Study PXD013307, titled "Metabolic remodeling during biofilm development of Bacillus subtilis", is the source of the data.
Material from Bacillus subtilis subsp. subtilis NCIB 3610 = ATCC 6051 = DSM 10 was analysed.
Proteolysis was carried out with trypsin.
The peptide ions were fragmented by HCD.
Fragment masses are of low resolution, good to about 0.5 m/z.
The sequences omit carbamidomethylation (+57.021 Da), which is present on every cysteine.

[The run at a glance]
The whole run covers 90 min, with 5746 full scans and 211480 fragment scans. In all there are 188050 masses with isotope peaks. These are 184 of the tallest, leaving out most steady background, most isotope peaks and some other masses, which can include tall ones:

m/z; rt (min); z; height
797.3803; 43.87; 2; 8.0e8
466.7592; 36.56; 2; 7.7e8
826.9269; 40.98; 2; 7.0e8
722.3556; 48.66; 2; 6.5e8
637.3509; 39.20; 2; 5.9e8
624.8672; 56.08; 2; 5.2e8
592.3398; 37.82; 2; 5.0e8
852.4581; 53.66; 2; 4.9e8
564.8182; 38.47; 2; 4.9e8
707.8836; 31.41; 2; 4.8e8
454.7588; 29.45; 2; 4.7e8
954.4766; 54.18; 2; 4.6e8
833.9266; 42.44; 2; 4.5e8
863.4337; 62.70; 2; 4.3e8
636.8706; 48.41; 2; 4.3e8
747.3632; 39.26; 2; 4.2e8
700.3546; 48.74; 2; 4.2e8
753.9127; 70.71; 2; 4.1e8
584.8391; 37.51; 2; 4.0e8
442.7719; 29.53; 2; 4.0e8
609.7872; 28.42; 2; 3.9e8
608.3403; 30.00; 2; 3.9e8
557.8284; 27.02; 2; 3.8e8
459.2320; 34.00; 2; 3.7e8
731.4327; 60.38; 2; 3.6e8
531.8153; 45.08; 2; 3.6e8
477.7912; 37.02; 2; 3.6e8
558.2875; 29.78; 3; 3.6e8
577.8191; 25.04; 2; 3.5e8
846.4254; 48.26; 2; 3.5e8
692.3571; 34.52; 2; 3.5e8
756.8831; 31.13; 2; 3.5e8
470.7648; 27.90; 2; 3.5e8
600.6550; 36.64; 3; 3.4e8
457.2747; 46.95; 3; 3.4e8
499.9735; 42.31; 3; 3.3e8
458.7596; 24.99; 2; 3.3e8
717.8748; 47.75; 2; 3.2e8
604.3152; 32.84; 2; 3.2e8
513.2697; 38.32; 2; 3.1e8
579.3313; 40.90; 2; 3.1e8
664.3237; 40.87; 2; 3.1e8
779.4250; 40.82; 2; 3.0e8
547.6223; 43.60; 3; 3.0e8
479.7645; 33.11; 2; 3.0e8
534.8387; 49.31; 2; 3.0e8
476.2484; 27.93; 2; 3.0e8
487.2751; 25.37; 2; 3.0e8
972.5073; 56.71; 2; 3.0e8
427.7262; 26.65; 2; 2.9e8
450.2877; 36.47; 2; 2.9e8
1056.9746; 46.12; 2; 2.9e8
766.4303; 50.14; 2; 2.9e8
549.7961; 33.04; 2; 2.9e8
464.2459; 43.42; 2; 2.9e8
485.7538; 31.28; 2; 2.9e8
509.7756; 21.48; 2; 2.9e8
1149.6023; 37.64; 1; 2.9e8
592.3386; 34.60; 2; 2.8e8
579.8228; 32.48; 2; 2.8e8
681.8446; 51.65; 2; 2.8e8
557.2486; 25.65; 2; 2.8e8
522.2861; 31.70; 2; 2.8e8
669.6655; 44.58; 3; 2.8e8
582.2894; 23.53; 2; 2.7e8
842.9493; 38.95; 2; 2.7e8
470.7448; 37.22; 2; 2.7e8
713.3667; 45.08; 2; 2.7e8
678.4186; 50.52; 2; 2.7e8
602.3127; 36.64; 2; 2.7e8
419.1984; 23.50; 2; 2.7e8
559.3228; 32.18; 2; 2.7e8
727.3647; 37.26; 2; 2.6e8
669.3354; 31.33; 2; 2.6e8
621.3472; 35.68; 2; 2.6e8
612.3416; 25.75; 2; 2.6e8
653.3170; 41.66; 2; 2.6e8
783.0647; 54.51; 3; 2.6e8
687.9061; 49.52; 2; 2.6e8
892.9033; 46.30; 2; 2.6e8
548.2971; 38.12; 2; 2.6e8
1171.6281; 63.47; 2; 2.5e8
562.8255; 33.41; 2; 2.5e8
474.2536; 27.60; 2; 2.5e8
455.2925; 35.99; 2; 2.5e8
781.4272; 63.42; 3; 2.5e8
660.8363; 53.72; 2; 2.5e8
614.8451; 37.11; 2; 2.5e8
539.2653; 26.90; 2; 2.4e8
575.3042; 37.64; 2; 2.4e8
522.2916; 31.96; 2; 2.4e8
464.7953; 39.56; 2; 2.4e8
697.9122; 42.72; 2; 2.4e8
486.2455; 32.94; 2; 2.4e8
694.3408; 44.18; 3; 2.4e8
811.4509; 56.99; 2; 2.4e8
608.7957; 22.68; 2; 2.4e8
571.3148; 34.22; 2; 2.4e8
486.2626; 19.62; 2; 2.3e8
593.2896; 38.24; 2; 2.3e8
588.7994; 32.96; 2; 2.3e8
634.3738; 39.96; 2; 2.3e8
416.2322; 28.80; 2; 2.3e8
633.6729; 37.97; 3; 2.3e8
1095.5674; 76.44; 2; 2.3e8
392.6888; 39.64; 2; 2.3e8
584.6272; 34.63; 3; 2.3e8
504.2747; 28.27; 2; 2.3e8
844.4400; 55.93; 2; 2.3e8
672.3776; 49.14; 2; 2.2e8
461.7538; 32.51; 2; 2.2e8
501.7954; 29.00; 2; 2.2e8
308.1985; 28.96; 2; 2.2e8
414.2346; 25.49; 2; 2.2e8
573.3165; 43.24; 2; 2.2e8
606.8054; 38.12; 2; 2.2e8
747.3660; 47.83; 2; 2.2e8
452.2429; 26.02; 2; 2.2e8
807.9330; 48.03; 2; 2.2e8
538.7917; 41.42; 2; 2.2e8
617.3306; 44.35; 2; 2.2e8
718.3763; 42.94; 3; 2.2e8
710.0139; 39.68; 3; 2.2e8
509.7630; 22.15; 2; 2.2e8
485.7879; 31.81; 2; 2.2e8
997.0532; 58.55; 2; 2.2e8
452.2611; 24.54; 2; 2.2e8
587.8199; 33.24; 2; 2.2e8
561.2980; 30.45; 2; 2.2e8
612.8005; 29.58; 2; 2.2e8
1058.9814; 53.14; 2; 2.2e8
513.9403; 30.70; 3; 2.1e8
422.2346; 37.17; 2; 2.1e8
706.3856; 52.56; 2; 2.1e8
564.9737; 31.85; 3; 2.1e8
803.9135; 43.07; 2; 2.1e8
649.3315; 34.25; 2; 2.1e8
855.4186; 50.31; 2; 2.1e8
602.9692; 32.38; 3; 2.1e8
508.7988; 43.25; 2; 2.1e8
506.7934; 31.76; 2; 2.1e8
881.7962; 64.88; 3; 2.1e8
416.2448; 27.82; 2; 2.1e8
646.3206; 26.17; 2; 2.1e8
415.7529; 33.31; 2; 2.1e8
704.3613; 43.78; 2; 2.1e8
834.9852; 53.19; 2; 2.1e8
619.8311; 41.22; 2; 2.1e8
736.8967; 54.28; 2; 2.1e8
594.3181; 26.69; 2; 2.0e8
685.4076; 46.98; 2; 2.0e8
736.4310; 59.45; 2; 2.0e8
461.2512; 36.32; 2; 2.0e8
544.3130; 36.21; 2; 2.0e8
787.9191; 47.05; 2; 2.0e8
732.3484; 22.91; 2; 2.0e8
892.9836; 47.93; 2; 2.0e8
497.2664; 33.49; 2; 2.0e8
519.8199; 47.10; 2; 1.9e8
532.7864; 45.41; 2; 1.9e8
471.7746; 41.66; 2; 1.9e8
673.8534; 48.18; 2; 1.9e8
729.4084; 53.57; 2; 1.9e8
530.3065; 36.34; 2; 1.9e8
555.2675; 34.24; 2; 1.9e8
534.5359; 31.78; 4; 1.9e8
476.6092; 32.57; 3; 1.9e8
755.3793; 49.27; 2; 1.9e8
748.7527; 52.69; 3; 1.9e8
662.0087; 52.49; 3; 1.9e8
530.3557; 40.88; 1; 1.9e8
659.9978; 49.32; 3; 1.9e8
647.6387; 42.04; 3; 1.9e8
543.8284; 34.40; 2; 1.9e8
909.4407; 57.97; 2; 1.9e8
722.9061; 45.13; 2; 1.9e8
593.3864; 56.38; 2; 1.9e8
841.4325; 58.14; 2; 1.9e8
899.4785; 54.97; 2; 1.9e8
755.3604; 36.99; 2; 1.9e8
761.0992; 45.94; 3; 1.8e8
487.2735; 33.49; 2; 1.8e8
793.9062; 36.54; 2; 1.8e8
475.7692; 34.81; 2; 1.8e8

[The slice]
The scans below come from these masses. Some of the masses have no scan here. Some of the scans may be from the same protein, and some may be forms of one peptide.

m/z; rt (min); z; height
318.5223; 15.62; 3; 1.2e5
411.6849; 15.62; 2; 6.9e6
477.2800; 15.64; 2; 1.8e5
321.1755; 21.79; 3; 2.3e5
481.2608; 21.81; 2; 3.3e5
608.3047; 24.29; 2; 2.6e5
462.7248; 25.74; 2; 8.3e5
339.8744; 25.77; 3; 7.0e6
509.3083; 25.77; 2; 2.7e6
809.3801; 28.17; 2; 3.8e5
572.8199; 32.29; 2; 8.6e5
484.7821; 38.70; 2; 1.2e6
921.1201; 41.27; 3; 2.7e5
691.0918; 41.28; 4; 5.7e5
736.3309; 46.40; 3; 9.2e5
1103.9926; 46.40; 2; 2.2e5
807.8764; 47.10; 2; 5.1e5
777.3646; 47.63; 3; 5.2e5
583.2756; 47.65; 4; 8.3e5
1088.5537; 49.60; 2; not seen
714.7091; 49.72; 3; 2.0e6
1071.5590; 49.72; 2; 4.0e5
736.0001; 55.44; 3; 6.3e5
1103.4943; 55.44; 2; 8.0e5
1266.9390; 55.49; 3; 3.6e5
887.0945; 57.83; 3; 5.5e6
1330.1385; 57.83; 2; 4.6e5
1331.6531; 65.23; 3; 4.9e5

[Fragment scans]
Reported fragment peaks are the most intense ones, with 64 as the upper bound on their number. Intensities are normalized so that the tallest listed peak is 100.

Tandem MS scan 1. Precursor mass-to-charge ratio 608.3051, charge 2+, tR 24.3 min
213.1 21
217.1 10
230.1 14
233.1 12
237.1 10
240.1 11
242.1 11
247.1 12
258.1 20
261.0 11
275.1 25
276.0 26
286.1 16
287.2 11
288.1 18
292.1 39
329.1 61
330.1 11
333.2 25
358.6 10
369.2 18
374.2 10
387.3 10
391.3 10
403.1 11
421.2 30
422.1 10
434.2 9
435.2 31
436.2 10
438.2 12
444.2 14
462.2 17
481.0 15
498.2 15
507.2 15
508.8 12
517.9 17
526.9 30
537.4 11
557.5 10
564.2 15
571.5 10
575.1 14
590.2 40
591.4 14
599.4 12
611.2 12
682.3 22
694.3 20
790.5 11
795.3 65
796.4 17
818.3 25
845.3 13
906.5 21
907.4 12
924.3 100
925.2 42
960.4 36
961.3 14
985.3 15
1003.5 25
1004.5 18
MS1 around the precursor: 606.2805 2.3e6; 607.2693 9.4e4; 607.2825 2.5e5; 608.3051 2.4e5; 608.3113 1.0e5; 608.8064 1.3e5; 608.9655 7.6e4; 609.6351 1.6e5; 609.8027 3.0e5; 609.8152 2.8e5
ID: YKETGSDFIR - 99%
Protein: UvrABC system protein A (uvrA, O34863)
Peak identities:
288.1 y(2)+
435.2 y(3)+
694.3 y(6)+
795.3 y(7)+
924.3 y(8)+
526.9 y(9)++
292.1 b(2)+
421.2 b(3)+
275.1 b(2)-NH3+
403.1 b(3)-H2O+
599.4 p-H2O++
422.1 b(3)+ iso1
436.2 y(3)+ iso1
796.4 y(7)+ iso1
925.2 y(8)+ iso1

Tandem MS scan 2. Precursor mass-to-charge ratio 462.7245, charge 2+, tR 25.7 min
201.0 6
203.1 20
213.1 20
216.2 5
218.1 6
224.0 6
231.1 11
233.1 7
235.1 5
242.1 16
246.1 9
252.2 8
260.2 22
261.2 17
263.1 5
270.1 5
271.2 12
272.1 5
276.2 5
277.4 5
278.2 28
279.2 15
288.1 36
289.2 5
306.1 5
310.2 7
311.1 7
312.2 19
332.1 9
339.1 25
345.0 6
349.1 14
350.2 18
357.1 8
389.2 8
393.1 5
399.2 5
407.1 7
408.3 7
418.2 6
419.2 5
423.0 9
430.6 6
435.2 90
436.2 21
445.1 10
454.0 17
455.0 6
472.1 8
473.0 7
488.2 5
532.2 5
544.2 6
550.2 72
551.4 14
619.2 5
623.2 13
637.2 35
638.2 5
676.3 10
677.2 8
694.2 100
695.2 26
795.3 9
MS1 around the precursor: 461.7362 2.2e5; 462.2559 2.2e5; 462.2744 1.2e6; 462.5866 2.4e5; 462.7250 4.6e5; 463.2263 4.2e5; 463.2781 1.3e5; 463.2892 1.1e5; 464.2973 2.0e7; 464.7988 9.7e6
Relative to scan 1, the neutral mass is about 291.16 Da lighter. The peaks in common include scan 1's y(2)+, y(3)+, y(6)+ and y(7)+.
ID: ETGSDFIR - 99%
Protein: UvrABC system protein A (uvrA, O34863)
Peak identities:
288.1 y(2)+
435.2 y(3)+
550.2 y(4)+
694.2 y(6)+
795.3 y(7)+
231.1 b(2)+
271.2 y(2)-NH3+
418.2 y(3)-NH3+
532.2 y(4)-H2O+
676.3 y(6)-H2O+
213.1 b(2)-H2O+
270.1 b(3)-H2O+
357.1 b(4)-H2O+
472.1 b(5)-H2O+
203.1 a(2)+
260.2 a(3)+
637.2 y(5)+ or b(6)+
436.2 y(3)+ iso1
551.4 y(4)+ iso1
695.2 y(6)+ iso1

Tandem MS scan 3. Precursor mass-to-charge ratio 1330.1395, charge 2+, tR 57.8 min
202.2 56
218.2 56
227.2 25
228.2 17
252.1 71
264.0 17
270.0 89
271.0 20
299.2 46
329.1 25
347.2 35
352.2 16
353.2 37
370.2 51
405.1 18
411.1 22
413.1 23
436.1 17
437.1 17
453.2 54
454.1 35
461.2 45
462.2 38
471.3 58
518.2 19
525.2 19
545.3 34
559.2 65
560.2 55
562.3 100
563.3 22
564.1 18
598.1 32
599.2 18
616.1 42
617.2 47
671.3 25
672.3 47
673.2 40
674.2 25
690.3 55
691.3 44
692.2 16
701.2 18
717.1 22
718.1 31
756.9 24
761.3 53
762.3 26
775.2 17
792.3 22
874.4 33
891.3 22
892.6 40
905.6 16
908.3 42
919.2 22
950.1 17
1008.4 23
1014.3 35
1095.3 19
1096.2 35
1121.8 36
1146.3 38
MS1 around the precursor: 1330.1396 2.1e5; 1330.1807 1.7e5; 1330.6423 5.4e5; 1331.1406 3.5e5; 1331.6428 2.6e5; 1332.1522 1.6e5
ID: SNPATYTGVFDDIRDVFAQTNEAK - 99%
Protein: UvrABC system protein A (uvrA, O34863)
Peak identities:
218.2 y(2)+
347.2 y(3)+
461.2 y(4)+
562.3 y(5)+
690.3 y(6)+
761.3 y(7)+
908.3 y(8)+
1095.3 y(19)++
202.2 b(2)+
299.2 b(3)+
370.2 b(4)+
471.3 b(5)+
792.3 b(8)+
891.3 b(9)+
950.1 b(17)++
329.1 y(3)-H2O+
352.2 b(4)-H2O+
353.2 b(4)-NH3+
453.2 b(5)-H2O+
617.2 b(6)-NH3+
775.2 b(8)-NH3+
874.4 b(9)-NH3+
563.3 y(5)+ iso1
762.3 y(7)+ iso1

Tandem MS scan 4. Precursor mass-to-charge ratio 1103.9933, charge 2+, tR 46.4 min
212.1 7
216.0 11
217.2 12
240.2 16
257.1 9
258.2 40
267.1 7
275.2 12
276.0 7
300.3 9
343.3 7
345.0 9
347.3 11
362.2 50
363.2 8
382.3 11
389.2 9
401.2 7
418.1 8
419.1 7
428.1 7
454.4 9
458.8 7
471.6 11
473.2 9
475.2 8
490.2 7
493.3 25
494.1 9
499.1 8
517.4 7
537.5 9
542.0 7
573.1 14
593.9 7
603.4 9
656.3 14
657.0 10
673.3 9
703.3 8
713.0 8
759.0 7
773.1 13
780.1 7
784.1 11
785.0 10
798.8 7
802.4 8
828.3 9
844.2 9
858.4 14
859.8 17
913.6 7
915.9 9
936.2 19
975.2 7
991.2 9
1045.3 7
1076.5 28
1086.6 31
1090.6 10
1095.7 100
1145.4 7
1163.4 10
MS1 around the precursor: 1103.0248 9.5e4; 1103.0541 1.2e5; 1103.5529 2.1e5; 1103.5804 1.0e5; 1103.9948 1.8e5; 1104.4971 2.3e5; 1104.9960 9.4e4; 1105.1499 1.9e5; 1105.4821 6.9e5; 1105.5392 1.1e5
ID: ETGSDFIREQMEQYMSQK - 90%
Protein: UvrABC system protein A (uvrA, O34863)
Peak identities:
275.2 y(2)+
362.2 y(3)+
493.3 y(4)+
656.3 y(5)+
784.1 y(6)+
913.6 y(7)+
490.2 b(5)+
1163.4 b(10)+
257.1 y(2)-H2O+
258.2 y(2)-NH3+
475.2 y(4)-H2O+
1145.4 b(10)-H2O+
363.2 y(3)+ iso1

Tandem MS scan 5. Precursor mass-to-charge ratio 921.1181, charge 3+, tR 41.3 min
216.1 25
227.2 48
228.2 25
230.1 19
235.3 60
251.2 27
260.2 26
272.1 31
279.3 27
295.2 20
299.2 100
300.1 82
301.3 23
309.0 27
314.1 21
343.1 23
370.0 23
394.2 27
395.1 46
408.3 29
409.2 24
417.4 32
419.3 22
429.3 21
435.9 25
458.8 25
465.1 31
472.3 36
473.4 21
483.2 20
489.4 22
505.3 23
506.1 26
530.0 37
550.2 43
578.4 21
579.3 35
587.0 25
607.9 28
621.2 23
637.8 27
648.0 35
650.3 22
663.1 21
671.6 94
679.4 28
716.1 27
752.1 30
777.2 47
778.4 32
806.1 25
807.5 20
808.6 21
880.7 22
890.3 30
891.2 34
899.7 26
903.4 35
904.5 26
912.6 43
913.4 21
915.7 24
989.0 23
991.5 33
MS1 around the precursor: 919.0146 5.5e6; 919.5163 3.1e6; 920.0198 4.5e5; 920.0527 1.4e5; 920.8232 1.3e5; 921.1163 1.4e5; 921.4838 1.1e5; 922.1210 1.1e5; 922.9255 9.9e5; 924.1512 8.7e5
ID: VGKPHCPEHGIEITSQTIEQMVDR - 90%
Protein: UvrABC system protein A (uvrA, O34863)
Peak identities:
648.0 y(5)+
777.2 y(6)+
890.3 y(7)+
991.5 y(8)+
260.2 b(5)++
679.4 b(6)+
550.2 b(10)++
671.6 b(12)++

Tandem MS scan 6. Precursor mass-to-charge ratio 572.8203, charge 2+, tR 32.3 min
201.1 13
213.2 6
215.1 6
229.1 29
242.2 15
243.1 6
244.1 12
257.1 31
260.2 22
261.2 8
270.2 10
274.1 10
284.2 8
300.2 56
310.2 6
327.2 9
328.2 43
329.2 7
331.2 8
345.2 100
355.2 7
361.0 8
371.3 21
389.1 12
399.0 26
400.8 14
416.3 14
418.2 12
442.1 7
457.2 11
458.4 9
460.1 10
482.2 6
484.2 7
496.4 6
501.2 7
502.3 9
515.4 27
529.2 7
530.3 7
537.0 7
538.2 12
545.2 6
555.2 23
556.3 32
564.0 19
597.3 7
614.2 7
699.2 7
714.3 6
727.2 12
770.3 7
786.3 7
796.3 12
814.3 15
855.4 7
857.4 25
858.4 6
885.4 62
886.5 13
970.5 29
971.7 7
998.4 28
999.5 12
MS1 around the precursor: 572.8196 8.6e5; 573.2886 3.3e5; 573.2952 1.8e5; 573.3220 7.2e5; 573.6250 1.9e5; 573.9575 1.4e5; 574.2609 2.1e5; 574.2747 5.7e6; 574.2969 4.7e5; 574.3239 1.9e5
ID: DNDRLISALK - 99%
Protein: UvrABC system protein A (uvrA, O34863)
Peak identities:
260.2 y(2)+
331.2 y(3)+
418.2 y(4)+
400.8 y(7)++
515.4 y(9)++
345.2 b(3)+
501.2 b(4)+
614.2 b(5)+
727.2 b(6)+
814.3 b(7)+
885.4 b(8)+
998.4 b(9)+
242.2 y(2)-H2O+
257.1 y(5)-H2O++
327.2 b(3)-H2O+
328.2 b(3)-NH3+
484.2 b(4)-NH3+
597.3 b(5)-NH3+
796.3 b(7)-H2O+
564.0 p-H2O++
886.5 b(8)+ iso1
999.5 b(9)+ iso1

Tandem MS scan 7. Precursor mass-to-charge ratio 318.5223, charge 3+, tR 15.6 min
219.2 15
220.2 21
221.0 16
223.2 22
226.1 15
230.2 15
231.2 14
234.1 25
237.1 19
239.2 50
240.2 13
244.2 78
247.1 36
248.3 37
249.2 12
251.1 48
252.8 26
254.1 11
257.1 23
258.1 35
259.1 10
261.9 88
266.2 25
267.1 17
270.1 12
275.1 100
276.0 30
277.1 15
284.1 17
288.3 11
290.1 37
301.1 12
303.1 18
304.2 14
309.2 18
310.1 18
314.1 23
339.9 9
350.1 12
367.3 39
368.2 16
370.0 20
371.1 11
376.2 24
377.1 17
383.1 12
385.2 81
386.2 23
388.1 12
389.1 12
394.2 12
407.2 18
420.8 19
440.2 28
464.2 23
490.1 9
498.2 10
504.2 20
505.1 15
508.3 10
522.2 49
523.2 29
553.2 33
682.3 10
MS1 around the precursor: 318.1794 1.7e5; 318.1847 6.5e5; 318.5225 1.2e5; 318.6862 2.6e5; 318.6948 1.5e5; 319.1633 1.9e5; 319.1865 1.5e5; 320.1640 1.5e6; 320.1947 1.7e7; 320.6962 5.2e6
ID: LASELHKR - 99%
Protein: UvrABC system protein A (uvrA, O34863)
Peak identities:
303.1 y(2)+
440.2 y(3)+
553.2 y(4)+
682.3 y(5)+
385.2 y(6)++
420.8 y(7)++
258.1 b(5)++
244.2 a(3)+

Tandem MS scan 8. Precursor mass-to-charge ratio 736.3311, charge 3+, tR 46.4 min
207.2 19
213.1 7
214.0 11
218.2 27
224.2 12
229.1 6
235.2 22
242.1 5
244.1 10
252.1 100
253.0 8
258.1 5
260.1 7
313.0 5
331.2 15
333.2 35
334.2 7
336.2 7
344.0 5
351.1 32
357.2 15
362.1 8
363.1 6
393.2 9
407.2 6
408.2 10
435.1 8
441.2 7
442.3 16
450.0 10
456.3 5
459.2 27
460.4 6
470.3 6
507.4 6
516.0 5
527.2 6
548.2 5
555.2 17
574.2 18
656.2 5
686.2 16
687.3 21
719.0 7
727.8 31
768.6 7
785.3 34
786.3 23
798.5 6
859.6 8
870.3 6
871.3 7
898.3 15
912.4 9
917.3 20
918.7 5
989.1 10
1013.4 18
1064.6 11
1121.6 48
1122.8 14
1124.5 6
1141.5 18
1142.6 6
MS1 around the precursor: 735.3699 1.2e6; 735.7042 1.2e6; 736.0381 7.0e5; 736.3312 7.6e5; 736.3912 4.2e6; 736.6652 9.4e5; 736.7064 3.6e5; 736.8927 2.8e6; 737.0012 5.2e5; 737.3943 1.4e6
ID: ETGSDFIREQMEQYMSQK - 90%
Protein: UvrABC system protein A (uvrA, O34863)
Peak identities:
362.1 y(3)+
656.2 y(5)+
859.6 y(13)++
917.3 y(14)++
989.1 y(16)++
258.1 y(2)-NH3+
213.1 b(2)-H2O+
357.2 b(4)-H2O+
260.1 a(3)+

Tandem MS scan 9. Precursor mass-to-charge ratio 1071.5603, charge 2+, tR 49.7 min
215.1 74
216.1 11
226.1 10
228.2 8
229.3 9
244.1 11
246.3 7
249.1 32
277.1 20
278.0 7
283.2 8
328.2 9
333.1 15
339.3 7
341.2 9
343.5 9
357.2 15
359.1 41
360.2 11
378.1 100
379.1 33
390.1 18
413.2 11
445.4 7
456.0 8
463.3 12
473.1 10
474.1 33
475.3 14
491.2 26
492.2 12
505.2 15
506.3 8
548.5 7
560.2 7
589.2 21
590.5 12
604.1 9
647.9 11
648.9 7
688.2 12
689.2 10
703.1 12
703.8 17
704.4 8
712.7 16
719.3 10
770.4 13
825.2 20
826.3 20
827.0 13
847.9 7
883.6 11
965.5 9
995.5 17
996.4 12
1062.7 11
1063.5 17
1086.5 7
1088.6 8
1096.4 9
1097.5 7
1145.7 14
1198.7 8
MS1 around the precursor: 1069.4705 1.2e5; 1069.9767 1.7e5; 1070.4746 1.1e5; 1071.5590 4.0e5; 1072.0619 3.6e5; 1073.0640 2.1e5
ID: TLYILDEPTTGLHVDDIAR - 99%
Protein: UvrABC system protein A (uvrA, O34863)
Peak identities:
246.3 y(2)+
359.1 y(3)+
474.1 y(4)+
589.2 y(5)+
688.2 y(6)+
825.2 y(7)+
995.5 y(9)+
1096.4 y(10)+
647.9 y(12)++
215.1 b(2)+
378.1 b(3)+
491.2 b(4)+
719.3 b(6)+
341.2 y(3)-H2O+
473.1 b(4)-H2O+
463.3 a(4)+
1062.7 p-H2O++
379.1 b(3)+ iso1
475.3 y(4)+ iso1
996.4 y(9)+ iso1
1097.5 y(10)+ iso1

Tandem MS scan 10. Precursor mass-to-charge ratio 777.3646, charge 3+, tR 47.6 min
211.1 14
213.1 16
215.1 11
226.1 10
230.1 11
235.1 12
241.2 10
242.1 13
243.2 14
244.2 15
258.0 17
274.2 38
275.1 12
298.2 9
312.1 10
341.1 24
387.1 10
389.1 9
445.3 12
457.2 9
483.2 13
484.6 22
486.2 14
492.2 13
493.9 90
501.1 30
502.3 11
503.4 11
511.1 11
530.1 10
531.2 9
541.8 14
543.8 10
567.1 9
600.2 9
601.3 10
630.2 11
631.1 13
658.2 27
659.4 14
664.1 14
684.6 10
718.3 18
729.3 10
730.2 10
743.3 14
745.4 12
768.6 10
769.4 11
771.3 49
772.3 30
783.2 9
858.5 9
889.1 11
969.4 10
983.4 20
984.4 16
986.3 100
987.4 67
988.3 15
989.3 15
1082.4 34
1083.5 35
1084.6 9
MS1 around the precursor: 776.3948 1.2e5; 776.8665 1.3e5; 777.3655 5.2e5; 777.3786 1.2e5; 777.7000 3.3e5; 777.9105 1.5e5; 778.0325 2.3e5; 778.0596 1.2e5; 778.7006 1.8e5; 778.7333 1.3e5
ID: IEMHFLPDVYVPCEVCHGK - 99%
Protein: UvrABC system protein A (uvrA, O34863)
Peak identities:
341.1 y(3)+
501.1 y(4)+
600.2 y(5)+
729.3 y(6)+
445.3 y(7)++
986.3 y(8)+
493.9 y(8)++
511.1 b(4)+
658.2 b(5)+
771.3 b(6)+
983.4 b(8)+
492.2 b(8)++
1082.4 b(9)+
541.8 b(9)++
969.4 y(8)-NH3+
1083.5 b(18)-H2O++
215.1 a(2)+
630.2 a(5)+
743.3 a(6)+
502.3 y(4)+ iso1
659.4 b(5)+ iso1
772.3 b(6)+ iso1
984.4 b(8)+ iso1
987.4 y(8)+ iso1

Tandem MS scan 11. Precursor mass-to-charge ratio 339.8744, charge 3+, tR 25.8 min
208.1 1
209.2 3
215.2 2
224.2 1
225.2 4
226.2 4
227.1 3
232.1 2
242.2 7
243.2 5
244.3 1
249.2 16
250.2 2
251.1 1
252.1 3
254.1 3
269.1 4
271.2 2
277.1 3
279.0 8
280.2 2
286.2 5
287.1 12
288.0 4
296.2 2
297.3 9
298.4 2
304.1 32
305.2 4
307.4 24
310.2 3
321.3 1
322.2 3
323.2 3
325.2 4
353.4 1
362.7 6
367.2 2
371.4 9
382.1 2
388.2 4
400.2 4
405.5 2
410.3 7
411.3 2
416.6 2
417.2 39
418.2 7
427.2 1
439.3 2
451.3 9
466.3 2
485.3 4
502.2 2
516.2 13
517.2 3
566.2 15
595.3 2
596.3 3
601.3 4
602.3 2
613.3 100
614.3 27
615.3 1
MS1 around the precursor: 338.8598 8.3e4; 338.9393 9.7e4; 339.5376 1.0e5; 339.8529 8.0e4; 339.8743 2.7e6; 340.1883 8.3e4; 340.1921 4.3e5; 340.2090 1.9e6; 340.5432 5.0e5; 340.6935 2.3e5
ID: YLKPVIER - 98%
Protein: UvrABC system protein A (uvrA, O34863)
Peak identities:
304.1 y(2)+
417.2 y(3)+
516.2 y(4)+
613.3 y(5)+
307.4 y(5)++
371.4 y(6)++
277.1 b(2)+
601.3 b(5)+
287.1 y(2)-NH3+
249.2 a(2)+
418.2 y(3)+ iso1
517.2 y(4)+ iso1
602.3 b(5)+ iso1
614.3 y(5)+ iso1

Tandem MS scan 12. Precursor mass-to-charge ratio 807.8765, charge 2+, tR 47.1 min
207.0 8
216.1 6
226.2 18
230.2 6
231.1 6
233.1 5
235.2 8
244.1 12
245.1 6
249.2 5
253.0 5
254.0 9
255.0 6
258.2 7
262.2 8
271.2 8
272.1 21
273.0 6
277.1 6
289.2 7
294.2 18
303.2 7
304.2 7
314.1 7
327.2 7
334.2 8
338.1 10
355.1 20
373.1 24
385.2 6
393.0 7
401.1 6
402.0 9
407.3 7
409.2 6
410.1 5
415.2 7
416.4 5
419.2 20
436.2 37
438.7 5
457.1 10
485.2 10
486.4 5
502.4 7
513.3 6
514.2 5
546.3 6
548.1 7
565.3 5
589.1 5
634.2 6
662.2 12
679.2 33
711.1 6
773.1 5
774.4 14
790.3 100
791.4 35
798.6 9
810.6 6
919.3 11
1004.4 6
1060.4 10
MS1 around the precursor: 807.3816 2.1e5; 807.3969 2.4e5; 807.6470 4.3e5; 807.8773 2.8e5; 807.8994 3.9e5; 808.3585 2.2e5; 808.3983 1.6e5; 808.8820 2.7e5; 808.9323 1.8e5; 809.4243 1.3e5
ID: QAAYDNETEWLFK - 90%
Protein: Uncharacterized protein YbdO (ybdO, O31437)
Peak identities:
294.2 y(2)+
407.3 y(3)+
271.2 b(3)+
277.1 y(2)-NH3+
253.0 b(3)-H2O+
254.0 b(3)-NH3+
774.4 b(7)-H2O+
1004.4 b(9)-H2O+

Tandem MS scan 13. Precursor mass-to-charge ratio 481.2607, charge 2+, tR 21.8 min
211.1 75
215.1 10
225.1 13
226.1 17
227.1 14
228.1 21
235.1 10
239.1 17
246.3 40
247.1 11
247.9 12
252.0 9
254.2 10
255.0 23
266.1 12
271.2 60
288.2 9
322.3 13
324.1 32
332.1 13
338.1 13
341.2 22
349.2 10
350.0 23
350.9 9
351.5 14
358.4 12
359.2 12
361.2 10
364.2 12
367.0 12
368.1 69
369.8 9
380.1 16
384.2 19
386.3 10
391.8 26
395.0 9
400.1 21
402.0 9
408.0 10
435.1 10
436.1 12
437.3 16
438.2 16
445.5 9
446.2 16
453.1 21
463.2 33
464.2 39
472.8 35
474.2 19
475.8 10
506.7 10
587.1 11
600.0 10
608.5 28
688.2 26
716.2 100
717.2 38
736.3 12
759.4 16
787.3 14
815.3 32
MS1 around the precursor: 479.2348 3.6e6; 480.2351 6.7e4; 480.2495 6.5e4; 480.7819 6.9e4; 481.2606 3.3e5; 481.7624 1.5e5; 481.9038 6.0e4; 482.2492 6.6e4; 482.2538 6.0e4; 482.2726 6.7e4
ID: AMDRIEVK - 99%
Protein: UvrABC system protein A (uvrA, O34863)
Peak identities:
246.3 y(2)+
759.4 y(6)+
474.2 b(4)+
587.1 b(5)+
716.2 b(6)+
815.3 b(7)+
228.1 y(2)-H2O+
717.2 b(6)+ iso1

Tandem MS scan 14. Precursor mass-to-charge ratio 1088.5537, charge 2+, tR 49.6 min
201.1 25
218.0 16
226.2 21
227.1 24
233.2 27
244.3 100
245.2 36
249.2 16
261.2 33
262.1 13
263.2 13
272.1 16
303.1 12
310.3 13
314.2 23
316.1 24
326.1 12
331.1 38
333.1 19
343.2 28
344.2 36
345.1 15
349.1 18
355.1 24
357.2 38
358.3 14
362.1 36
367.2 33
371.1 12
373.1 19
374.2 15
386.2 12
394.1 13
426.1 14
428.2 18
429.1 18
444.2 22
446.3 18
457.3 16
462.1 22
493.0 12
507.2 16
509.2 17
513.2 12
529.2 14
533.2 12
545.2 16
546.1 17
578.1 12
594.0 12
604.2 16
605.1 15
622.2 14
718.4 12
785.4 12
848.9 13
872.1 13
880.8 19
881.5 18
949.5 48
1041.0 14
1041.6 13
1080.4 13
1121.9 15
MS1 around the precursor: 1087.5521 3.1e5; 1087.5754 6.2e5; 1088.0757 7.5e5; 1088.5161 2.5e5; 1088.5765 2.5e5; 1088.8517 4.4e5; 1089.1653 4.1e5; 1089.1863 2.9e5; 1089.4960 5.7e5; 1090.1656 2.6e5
ID: unknown

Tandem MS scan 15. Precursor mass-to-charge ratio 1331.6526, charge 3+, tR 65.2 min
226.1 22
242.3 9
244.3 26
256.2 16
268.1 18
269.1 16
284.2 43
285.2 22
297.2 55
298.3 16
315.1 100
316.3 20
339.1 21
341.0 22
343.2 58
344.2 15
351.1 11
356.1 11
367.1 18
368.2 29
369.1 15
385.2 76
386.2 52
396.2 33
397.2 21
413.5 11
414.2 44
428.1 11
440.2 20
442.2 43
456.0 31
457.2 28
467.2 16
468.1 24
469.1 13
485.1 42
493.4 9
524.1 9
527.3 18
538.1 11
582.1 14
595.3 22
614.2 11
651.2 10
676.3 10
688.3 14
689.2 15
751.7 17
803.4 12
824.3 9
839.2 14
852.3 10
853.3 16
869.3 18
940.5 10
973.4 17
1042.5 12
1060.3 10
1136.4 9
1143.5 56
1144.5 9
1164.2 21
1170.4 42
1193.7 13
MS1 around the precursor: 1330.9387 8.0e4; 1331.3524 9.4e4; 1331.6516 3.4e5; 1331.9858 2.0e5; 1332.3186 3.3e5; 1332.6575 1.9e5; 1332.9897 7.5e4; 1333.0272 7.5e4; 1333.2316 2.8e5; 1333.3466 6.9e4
ID: ENAVAPWTPISSQYYPQLLEAVCTHYGIDMDVPVK at M+1 - 90%
Protein: UvrABC system protein A (uvrA, O34863)
Peak identities:
343.2 y(3)+
442.2 y(4)+
688.3 y(6)+
803.4 y(7)+
973.4 y(9)+
1136.4 y(10)+
1143.5 y(20)++
315.1 b(3)+
414.2 b(4)+
485.1 b(5)+
869.3 b(8)+
226.1 b(2)-H2O+
297.2 b(3)-H2O+
396.2 b(4)-H2O+
467.2 b(5)-H2O+
468.1 b(5)-NH3+
852.3 b(8)-NH3+

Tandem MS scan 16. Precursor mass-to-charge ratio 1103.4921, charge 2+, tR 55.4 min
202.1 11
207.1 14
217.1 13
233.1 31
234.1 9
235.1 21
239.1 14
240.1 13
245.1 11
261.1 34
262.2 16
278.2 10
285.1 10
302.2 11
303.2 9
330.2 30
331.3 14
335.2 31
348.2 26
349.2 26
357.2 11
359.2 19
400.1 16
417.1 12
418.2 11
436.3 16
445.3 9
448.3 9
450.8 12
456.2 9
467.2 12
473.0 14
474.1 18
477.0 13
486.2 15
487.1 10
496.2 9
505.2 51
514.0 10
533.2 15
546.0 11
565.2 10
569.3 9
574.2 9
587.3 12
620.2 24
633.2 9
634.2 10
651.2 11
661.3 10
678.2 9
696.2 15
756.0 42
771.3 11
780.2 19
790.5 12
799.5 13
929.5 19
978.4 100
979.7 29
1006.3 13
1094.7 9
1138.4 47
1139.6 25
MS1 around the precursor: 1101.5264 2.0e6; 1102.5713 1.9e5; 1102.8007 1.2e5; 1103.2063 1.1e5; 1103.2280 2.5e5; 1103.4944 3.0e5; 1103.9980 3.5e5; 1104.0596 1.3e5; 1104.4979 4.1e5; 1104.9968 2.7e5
ID: LFSFNSPFGACPTCDGLGMK - 99%
Protein: UvrABC system protein A (uvrA, O34863)
Peak identities:
278.2 y(2)+
335.2 y(3)+
448.3 y(4)+
505.2 y(5)+
620.2 y(6)+
780.2 y(7)+
978.4 y(9)+
1138.4 y(10)+
756.0 y(14)++
799.5 y(15)++
261.1 b(2)+
348.2 b(3)+
696.2 b(6)+
330.2 b(3)-H2O+
477.0 b(4)-H2O+
678.2 b(6)-H2O+
233.1 a(2)+
467.2 a(4)+
1094.7 p-H2O++

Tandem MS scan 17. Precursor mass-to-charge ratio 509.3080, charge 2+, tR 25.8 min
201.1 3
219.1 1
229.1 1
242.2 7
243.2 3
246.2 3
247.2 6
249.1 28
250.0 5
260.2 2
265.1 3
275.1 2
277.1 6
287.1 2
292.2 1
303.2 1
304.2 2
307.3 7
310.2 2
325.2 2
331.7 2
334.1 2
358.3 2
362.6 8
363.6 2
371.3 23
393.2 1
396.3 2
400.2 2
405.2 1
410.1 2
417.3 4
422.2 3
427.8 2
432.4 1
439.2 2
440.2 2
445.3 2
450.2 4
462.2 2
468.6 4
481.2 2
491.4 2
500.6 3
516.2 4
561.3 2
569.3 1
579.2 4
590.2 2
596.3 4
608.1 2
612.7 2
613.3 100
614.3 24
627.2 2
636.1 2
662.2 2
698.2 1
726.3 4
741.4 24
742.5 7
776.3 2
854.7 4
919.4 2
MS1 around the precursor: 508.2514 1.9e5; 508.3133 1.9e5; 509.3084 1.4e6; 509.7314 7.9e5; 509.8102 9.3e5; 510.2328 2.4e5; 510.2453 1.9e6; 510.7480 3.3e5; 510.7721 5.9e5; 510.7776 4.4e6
Same neutral mass as scan 11, in a different charge state and at about the same time. Recurring here: that scan's b(2)+, y(3)+, y(4)+, y(5)+ and y(6)++.
ID: YLKPVIER - 99%
Protein: UvrABC system protein A (uvrA, O34863)
Peak identities:
417.3 y(3)+
516.2 y(4)+
613.3 y(5)+
741.4 y(6)+
371.3 y(6)++
427.8 y(7)++
277.1 b(2)+
400.2 y(3)-NH3+
596.3 y(5)-NH3+
249.1 a(2)+
362.6 y(6)-H2O++ or y(6)-NH3++
614.3 y(5)+ iso1
742.5 y(6)+ iso1

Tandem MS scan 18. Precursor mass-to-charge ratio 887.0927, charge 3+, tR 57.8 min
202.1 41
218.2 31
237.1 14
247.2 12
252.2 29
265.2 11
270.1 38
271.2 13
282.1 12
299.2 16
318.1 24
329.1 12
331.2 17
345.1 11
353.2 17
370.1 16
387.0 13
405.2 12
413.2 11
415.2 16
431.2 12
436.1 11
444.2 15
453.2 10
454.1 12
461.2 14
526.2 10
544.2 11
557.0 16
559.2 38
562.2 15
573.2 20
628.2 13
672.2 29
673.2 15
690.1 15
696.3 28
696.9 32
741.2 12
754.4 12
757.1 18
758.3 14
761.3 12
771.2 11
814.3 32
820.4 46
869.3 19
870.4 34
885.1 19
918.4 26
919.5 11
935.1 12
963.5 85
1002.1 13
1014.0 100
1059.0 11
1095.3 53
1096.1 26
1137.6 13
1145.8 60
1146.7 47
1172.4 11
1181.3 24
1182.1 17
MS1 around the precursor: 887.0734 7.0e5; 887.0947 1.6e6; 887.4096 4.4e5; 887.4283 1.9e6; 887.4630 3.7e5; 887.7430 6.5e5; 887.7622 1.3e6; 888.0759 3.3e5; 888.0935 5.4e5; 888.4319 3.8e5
Same neutral mass as scan 3, in a different charge state and at about the same time. The peaks in common include that scan's b(2)+, b(3)+, b(4)+, y(2)+, y(4)+, y(5)+, y(7)+ and y(19)++.
ID: SNPATYTGVFDDIRDVFAQTNEAK - 99%
Protein: UvrABC system protein A (uvrA, O34863)
Peak identities:
218.2 y(2)+
461.2 y(4)+
562.2 y(5)+
761.3 y(7)+
696.3 y(12)++
885.1 y(15)++
963.5 y(17)++
1014.0 y(18)++
1095.3 y(19)++
1145.8 y(20)++
1181.3 y(21)++
820.4 y(22)+++
202.1 b(2)+
299.2 b(3)+
370.1 b(4)+
329.1 y(3)-H2O+
444.2 y(4)-NH3+
544.2 y(5)-H2O+
672.2 y(6)-H2O+
353.2 b(4)-NH3+
453.2 b(5)-H2O+
454.1 b(5)-NH3+
282.1 b(3)-NH3+ or y(5)++
673.2 y(6)-H2O+ iso1

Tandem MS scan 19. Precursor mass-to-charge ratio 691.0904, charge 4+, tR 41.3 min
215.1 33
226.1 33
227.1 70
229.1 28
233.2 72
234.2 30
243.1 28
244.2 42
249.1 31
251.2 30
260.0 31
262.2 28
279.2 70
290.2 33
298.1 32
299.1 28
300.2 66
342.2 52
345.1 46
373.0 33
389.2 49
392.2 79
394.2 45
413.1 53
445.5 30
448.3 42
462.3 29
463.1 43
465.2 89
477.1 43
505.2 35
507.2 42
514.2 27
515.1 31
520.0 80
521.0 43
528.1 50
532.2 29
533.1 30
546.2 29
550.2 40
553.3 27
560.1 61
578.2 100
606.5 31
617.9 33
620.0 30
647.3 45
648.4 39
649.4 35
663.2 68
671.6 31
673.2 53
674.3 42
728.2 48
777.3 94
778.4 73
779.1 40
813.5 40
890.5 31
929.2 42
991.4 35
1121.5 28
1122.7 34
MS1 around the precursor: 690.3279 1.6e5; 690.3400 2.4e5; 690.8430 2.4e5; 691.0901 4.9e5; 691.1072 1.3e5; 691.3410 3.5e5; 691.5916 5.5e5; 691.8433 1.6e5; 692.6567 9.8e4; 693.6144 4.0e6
The same neutral mass as scan 5, at another charge and at about the same time. Shared peaks include scan 5's b(10)++, b(12)++, y(6)+, y(7)+ and y(8)+.
ID: VGKPHCPEHGIEITSQTIEQMVDR - 99%
Protein: UvrABC system protein A (uvrA, O34863)
Peak identities:
290.2 y(2)+
389.2 y(3)+
520.0 y(4)+
777.3 y(6)+
890.5 y(7)+
991.4 y(8)+
929.2 y(16)++
550.2 b(10)++
671.6 b(12)++
728.2 b(13)++
1121.5 b(20)++
251.2 b(5)-H2O++

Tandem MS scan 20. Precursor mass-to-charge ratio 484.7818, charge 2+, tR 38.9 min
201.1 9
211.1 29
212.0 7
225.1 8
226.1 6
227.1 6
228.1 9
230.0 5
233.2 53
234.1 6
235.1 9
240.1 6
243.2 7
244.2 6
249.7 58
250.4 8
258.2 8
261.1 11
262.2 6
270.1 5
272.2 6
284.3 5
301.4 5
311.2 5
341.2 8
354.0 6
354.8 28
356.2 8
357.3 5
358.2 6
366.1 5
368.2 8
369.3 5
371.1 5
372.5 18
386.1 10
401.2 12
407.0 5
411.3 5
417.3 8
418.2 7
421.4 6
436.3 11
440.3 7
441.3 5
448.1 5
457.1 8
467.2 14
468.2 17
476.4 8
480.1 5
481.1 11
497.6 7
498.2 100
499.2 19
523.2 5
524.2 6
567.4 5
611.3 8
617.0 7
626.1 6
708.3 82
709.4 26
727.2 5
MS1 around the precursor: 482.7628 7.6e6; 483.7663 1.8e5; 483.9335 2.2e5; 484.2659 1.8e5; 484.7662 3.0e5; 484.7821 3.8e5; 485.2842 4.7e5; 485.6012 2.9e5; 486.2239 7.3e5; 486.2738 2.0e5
ID: FIPLPPER - 95%
Protein: UvrABC system protein A (uvrA, O34863)
Peak identities:
401.2 y(3)+
498.2 y(4)+
249.7 y(4)++
611.3 y(5)+
708.3 y(6)+
354.8 y(6)++
261.1 b(2)+
358.2 b(3)+
243.2 b(2)-H2O+
233.2 a(2)+
499.2 y(4)+ iso1
709.4 y(6)+ iso1

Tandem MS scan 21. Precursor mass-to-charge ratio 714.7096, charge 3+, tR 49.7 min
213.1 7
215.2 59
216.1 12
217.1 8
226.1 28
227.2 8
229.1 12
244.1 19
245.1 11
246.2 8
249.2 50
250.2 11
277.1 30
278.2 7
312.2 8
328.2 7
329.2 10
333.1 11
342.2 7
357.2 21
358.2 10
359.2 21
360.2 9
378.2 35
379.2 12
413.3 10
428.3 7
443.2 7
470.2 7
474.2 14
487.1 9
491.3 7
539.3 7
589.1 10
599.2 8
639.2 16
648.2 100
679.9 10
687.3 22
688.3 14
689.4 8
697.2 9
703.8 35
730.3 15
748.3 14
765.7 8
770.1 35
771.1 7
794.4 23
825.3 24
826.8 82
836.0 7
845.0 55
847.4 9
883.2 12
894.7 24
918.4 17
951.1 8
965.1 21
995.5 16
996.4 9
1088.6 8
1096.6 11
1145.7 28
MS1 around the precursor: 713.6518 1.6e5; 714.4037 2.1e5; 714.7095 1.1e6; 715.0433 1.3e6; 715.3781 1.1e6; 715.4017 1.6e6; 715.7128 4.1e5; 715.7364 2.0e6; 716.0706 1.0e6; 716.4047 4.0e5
The same neutral mass as scan 9, at another charge and at about the same time. Recurring here: that scan's b(3)+, b(4)+, y(3)+, y(4)+, y(7)+, y(9)+, y(10)+ and y(12)++.
ID: TLYILDEPTTGLHVDDIAR - 99%
Protein: UvrABC system protein A (uvrA, O34863)
Peak identities:
359.2 y(3)+
474.2 y(4)+
825.3 y(7)+
413.3 y(7)++
995.5 y(9)+
1096.6 y(10)+
599.2 y(11)++
648.2 y(12)++
770.1 y(14)++
826.8 y(15)++
883.2 y(16)++
215.2 b(2)+
378.2 b(3)+
491.3 b(4)+
229.1 y(2)-NH3+
342.2 y(3)-NH3+
589.1 y(5)+ or y(16)+++
379.2 b(3)+ iso1
996.4 y(9)+ iso1

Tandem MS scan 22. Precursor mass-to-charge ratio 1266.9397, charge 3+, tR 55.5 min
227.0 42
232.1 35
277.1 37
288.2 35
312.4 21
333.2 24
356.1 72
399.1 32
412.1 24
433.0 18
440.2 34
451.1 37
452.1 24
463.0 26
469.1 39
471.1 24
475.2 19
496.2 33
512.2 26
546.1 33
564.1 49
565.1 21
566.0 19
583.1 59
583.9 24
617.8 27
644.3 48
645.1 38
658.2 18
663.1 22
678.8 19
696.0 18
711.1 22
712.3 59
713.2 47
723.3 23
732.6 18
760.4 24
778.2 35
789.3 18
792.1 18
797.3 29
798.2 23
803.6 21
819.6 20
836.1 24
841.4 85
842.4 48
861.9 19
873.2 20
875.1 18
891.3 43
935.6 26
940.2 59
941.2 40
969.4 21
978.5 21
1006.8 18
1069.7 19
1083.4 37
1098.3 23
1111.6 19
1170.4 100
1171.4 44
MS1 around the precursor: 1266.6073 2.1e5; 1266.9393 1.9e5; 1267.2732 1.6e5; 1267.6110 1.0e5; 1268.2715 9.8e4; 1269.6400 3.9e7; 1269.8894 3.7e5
ID: TADYIVDLGPEGGAGGGTIVASGTPEEITEVEESYTGR at M+1 - 90%
Protein: UvrABC system protein A (uvrA, O34863)
Peak identities:
232.1 y(2)+
333.2 y(3)+
496.2 y(4)+
583.1 y(5)+
712.3 y(6)+
841.4 y(7)+
940.2 y(8)+
1170.4 y(10)+
288.2 b(3)+
451.1 b(4)+
564.1 b(5)+
663.1 b(6)+
778.2 b(7)+
891.3 b(8)+
433.0 b(4)-H2O+
546.1 b(5)-H2O+
565.1 b(5)+ iso1
583.9 y(5)+ iso1
842.4 y(7)+ iso1
941.2 y(8)+ iso1
1171.4 y(10)+ iso1

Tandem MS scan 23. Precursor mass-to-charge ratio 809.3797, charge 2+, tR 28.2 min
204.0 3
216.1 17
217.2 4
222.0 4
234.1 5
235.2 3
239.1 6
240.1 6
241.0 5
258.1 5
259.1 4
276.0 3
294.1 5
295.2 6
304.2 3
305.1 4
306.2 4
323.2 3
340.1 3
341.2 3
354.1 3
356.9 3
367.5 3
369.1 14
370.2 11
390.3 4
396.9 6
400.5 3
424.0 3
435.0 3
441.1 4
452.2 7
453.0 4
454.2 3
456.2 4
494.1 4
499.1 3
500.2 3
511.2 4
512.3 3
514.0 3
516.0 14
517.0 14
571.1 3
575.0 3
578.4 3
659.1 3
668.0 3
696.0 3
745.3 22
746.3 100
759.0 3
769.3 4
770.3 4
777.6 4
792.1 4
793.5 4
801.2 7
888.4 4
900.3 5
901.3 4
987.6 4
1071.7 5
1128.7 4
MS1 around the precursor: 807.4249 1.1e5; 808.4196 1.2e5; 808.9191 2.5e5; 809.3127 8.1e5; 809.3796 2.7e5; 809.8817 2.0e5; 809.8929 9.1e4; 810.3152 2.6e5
ID: SQSSTGGINQFNYSK - 90%
Protein: Uncharacterized protein YbdO (ybdO, O31437)
Peak identities:
234.1 y(2)+
511.2 y(4)+
900.3 y(7)+
390.3 b(4)+
769.3 y(6)-NH3+
216.1 b(2)+ or y(2)-H2O+

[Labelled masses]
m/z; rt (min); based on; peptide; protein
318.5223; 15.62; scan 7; LASELHKR; uvrA
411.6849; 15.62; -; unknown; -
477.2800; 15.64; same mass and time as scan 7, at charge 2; LASELHKR; uvrA
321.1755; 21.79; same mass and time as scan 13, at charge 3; AMDRIEVK; uvrA
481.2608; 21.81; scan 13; AMDRIEVK; uvrA
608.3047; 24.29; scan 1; YKETGSDFIR; uvrA
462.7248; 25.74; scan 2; ETGSDFIR; uvrA
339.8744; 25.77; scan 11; YLKPVIER; uvrA
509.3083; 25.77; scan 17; YLKPVIER; uvrA
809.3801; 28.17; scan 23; SQSSTGGINQFNYSK; ybdO
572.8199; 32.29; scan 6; DNDRLISALK; uvrA
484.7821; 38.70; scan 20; FIPLPPER; uvrA
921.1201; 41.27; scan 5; VGKPHCPEHGIEITSQTIEQMVDR; uvrA
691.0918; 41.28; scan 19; VGKPHCPEHGIEITSQTIEQMVDR; uvrA
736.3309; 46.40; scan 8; ETGSDFIREQMEQYMSQK; uvrA
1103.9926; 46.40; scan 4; ETGSDFIREQMEQYMSQK; uvrA
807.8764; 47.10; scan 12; QAAYDNETEWLFK; ybdO
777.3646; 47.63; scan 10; IEMHFLPDVYVPCEVCHGK; uvrA
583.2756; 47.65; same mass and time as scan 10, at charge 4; IEMHFLPDVYVPCEVCHGK; uvrA
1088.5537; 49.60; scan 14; unknown; -
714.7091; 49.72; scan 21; TLYILDEPTTGLHVDDIAR; uvrA
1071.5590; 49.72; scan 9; TLYILDEPTTGLHVDDIAR; uvrA
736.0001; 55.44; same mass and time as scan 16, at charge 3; LFSFNSPFGACPTCDGLGMK; uvrA
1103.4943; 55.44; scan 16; LFSFNSPFGACPTCDGLGMK; uvrA
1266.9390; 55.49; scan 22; TADYIVDLGPEGGAGGGTIVASGTPEEITEVEESYTGR at M+1; uvrA
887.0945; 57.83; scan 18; SNPATYTGVFDDIRDVFAQTNEAK; uvrA
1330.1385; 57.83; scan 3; SNPATYTGVFDDIRDVFAQTNEAK; uvrA
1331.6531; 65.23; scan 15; ENAVAPWTPISSQYYPQLLEAVCTHYGIDMDVPVK at M+1; uvrA

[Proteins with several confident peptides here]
- Scans 1, 2, 3, 4, 5, 6, 7, 8, 9, 10, 11, 13, 15, 16, 17, 18, 19, 20, 21 and 22: 15 peptides of UvrABC system protein A (uvrA, O34863). These scans cover residues 2-9, 117-140, 266-285, 303-337, 385-404, 523-532, 597-604, 697-720, 749-767, 838-845, 850-868 and 895-940 of its 957 residues.
- Scans 12 and 23: 2 peptides of Uncharacterized protein YbdO (ybdO, O31437). These scans cover residues 46-60 and 151-163 of its 394 residues.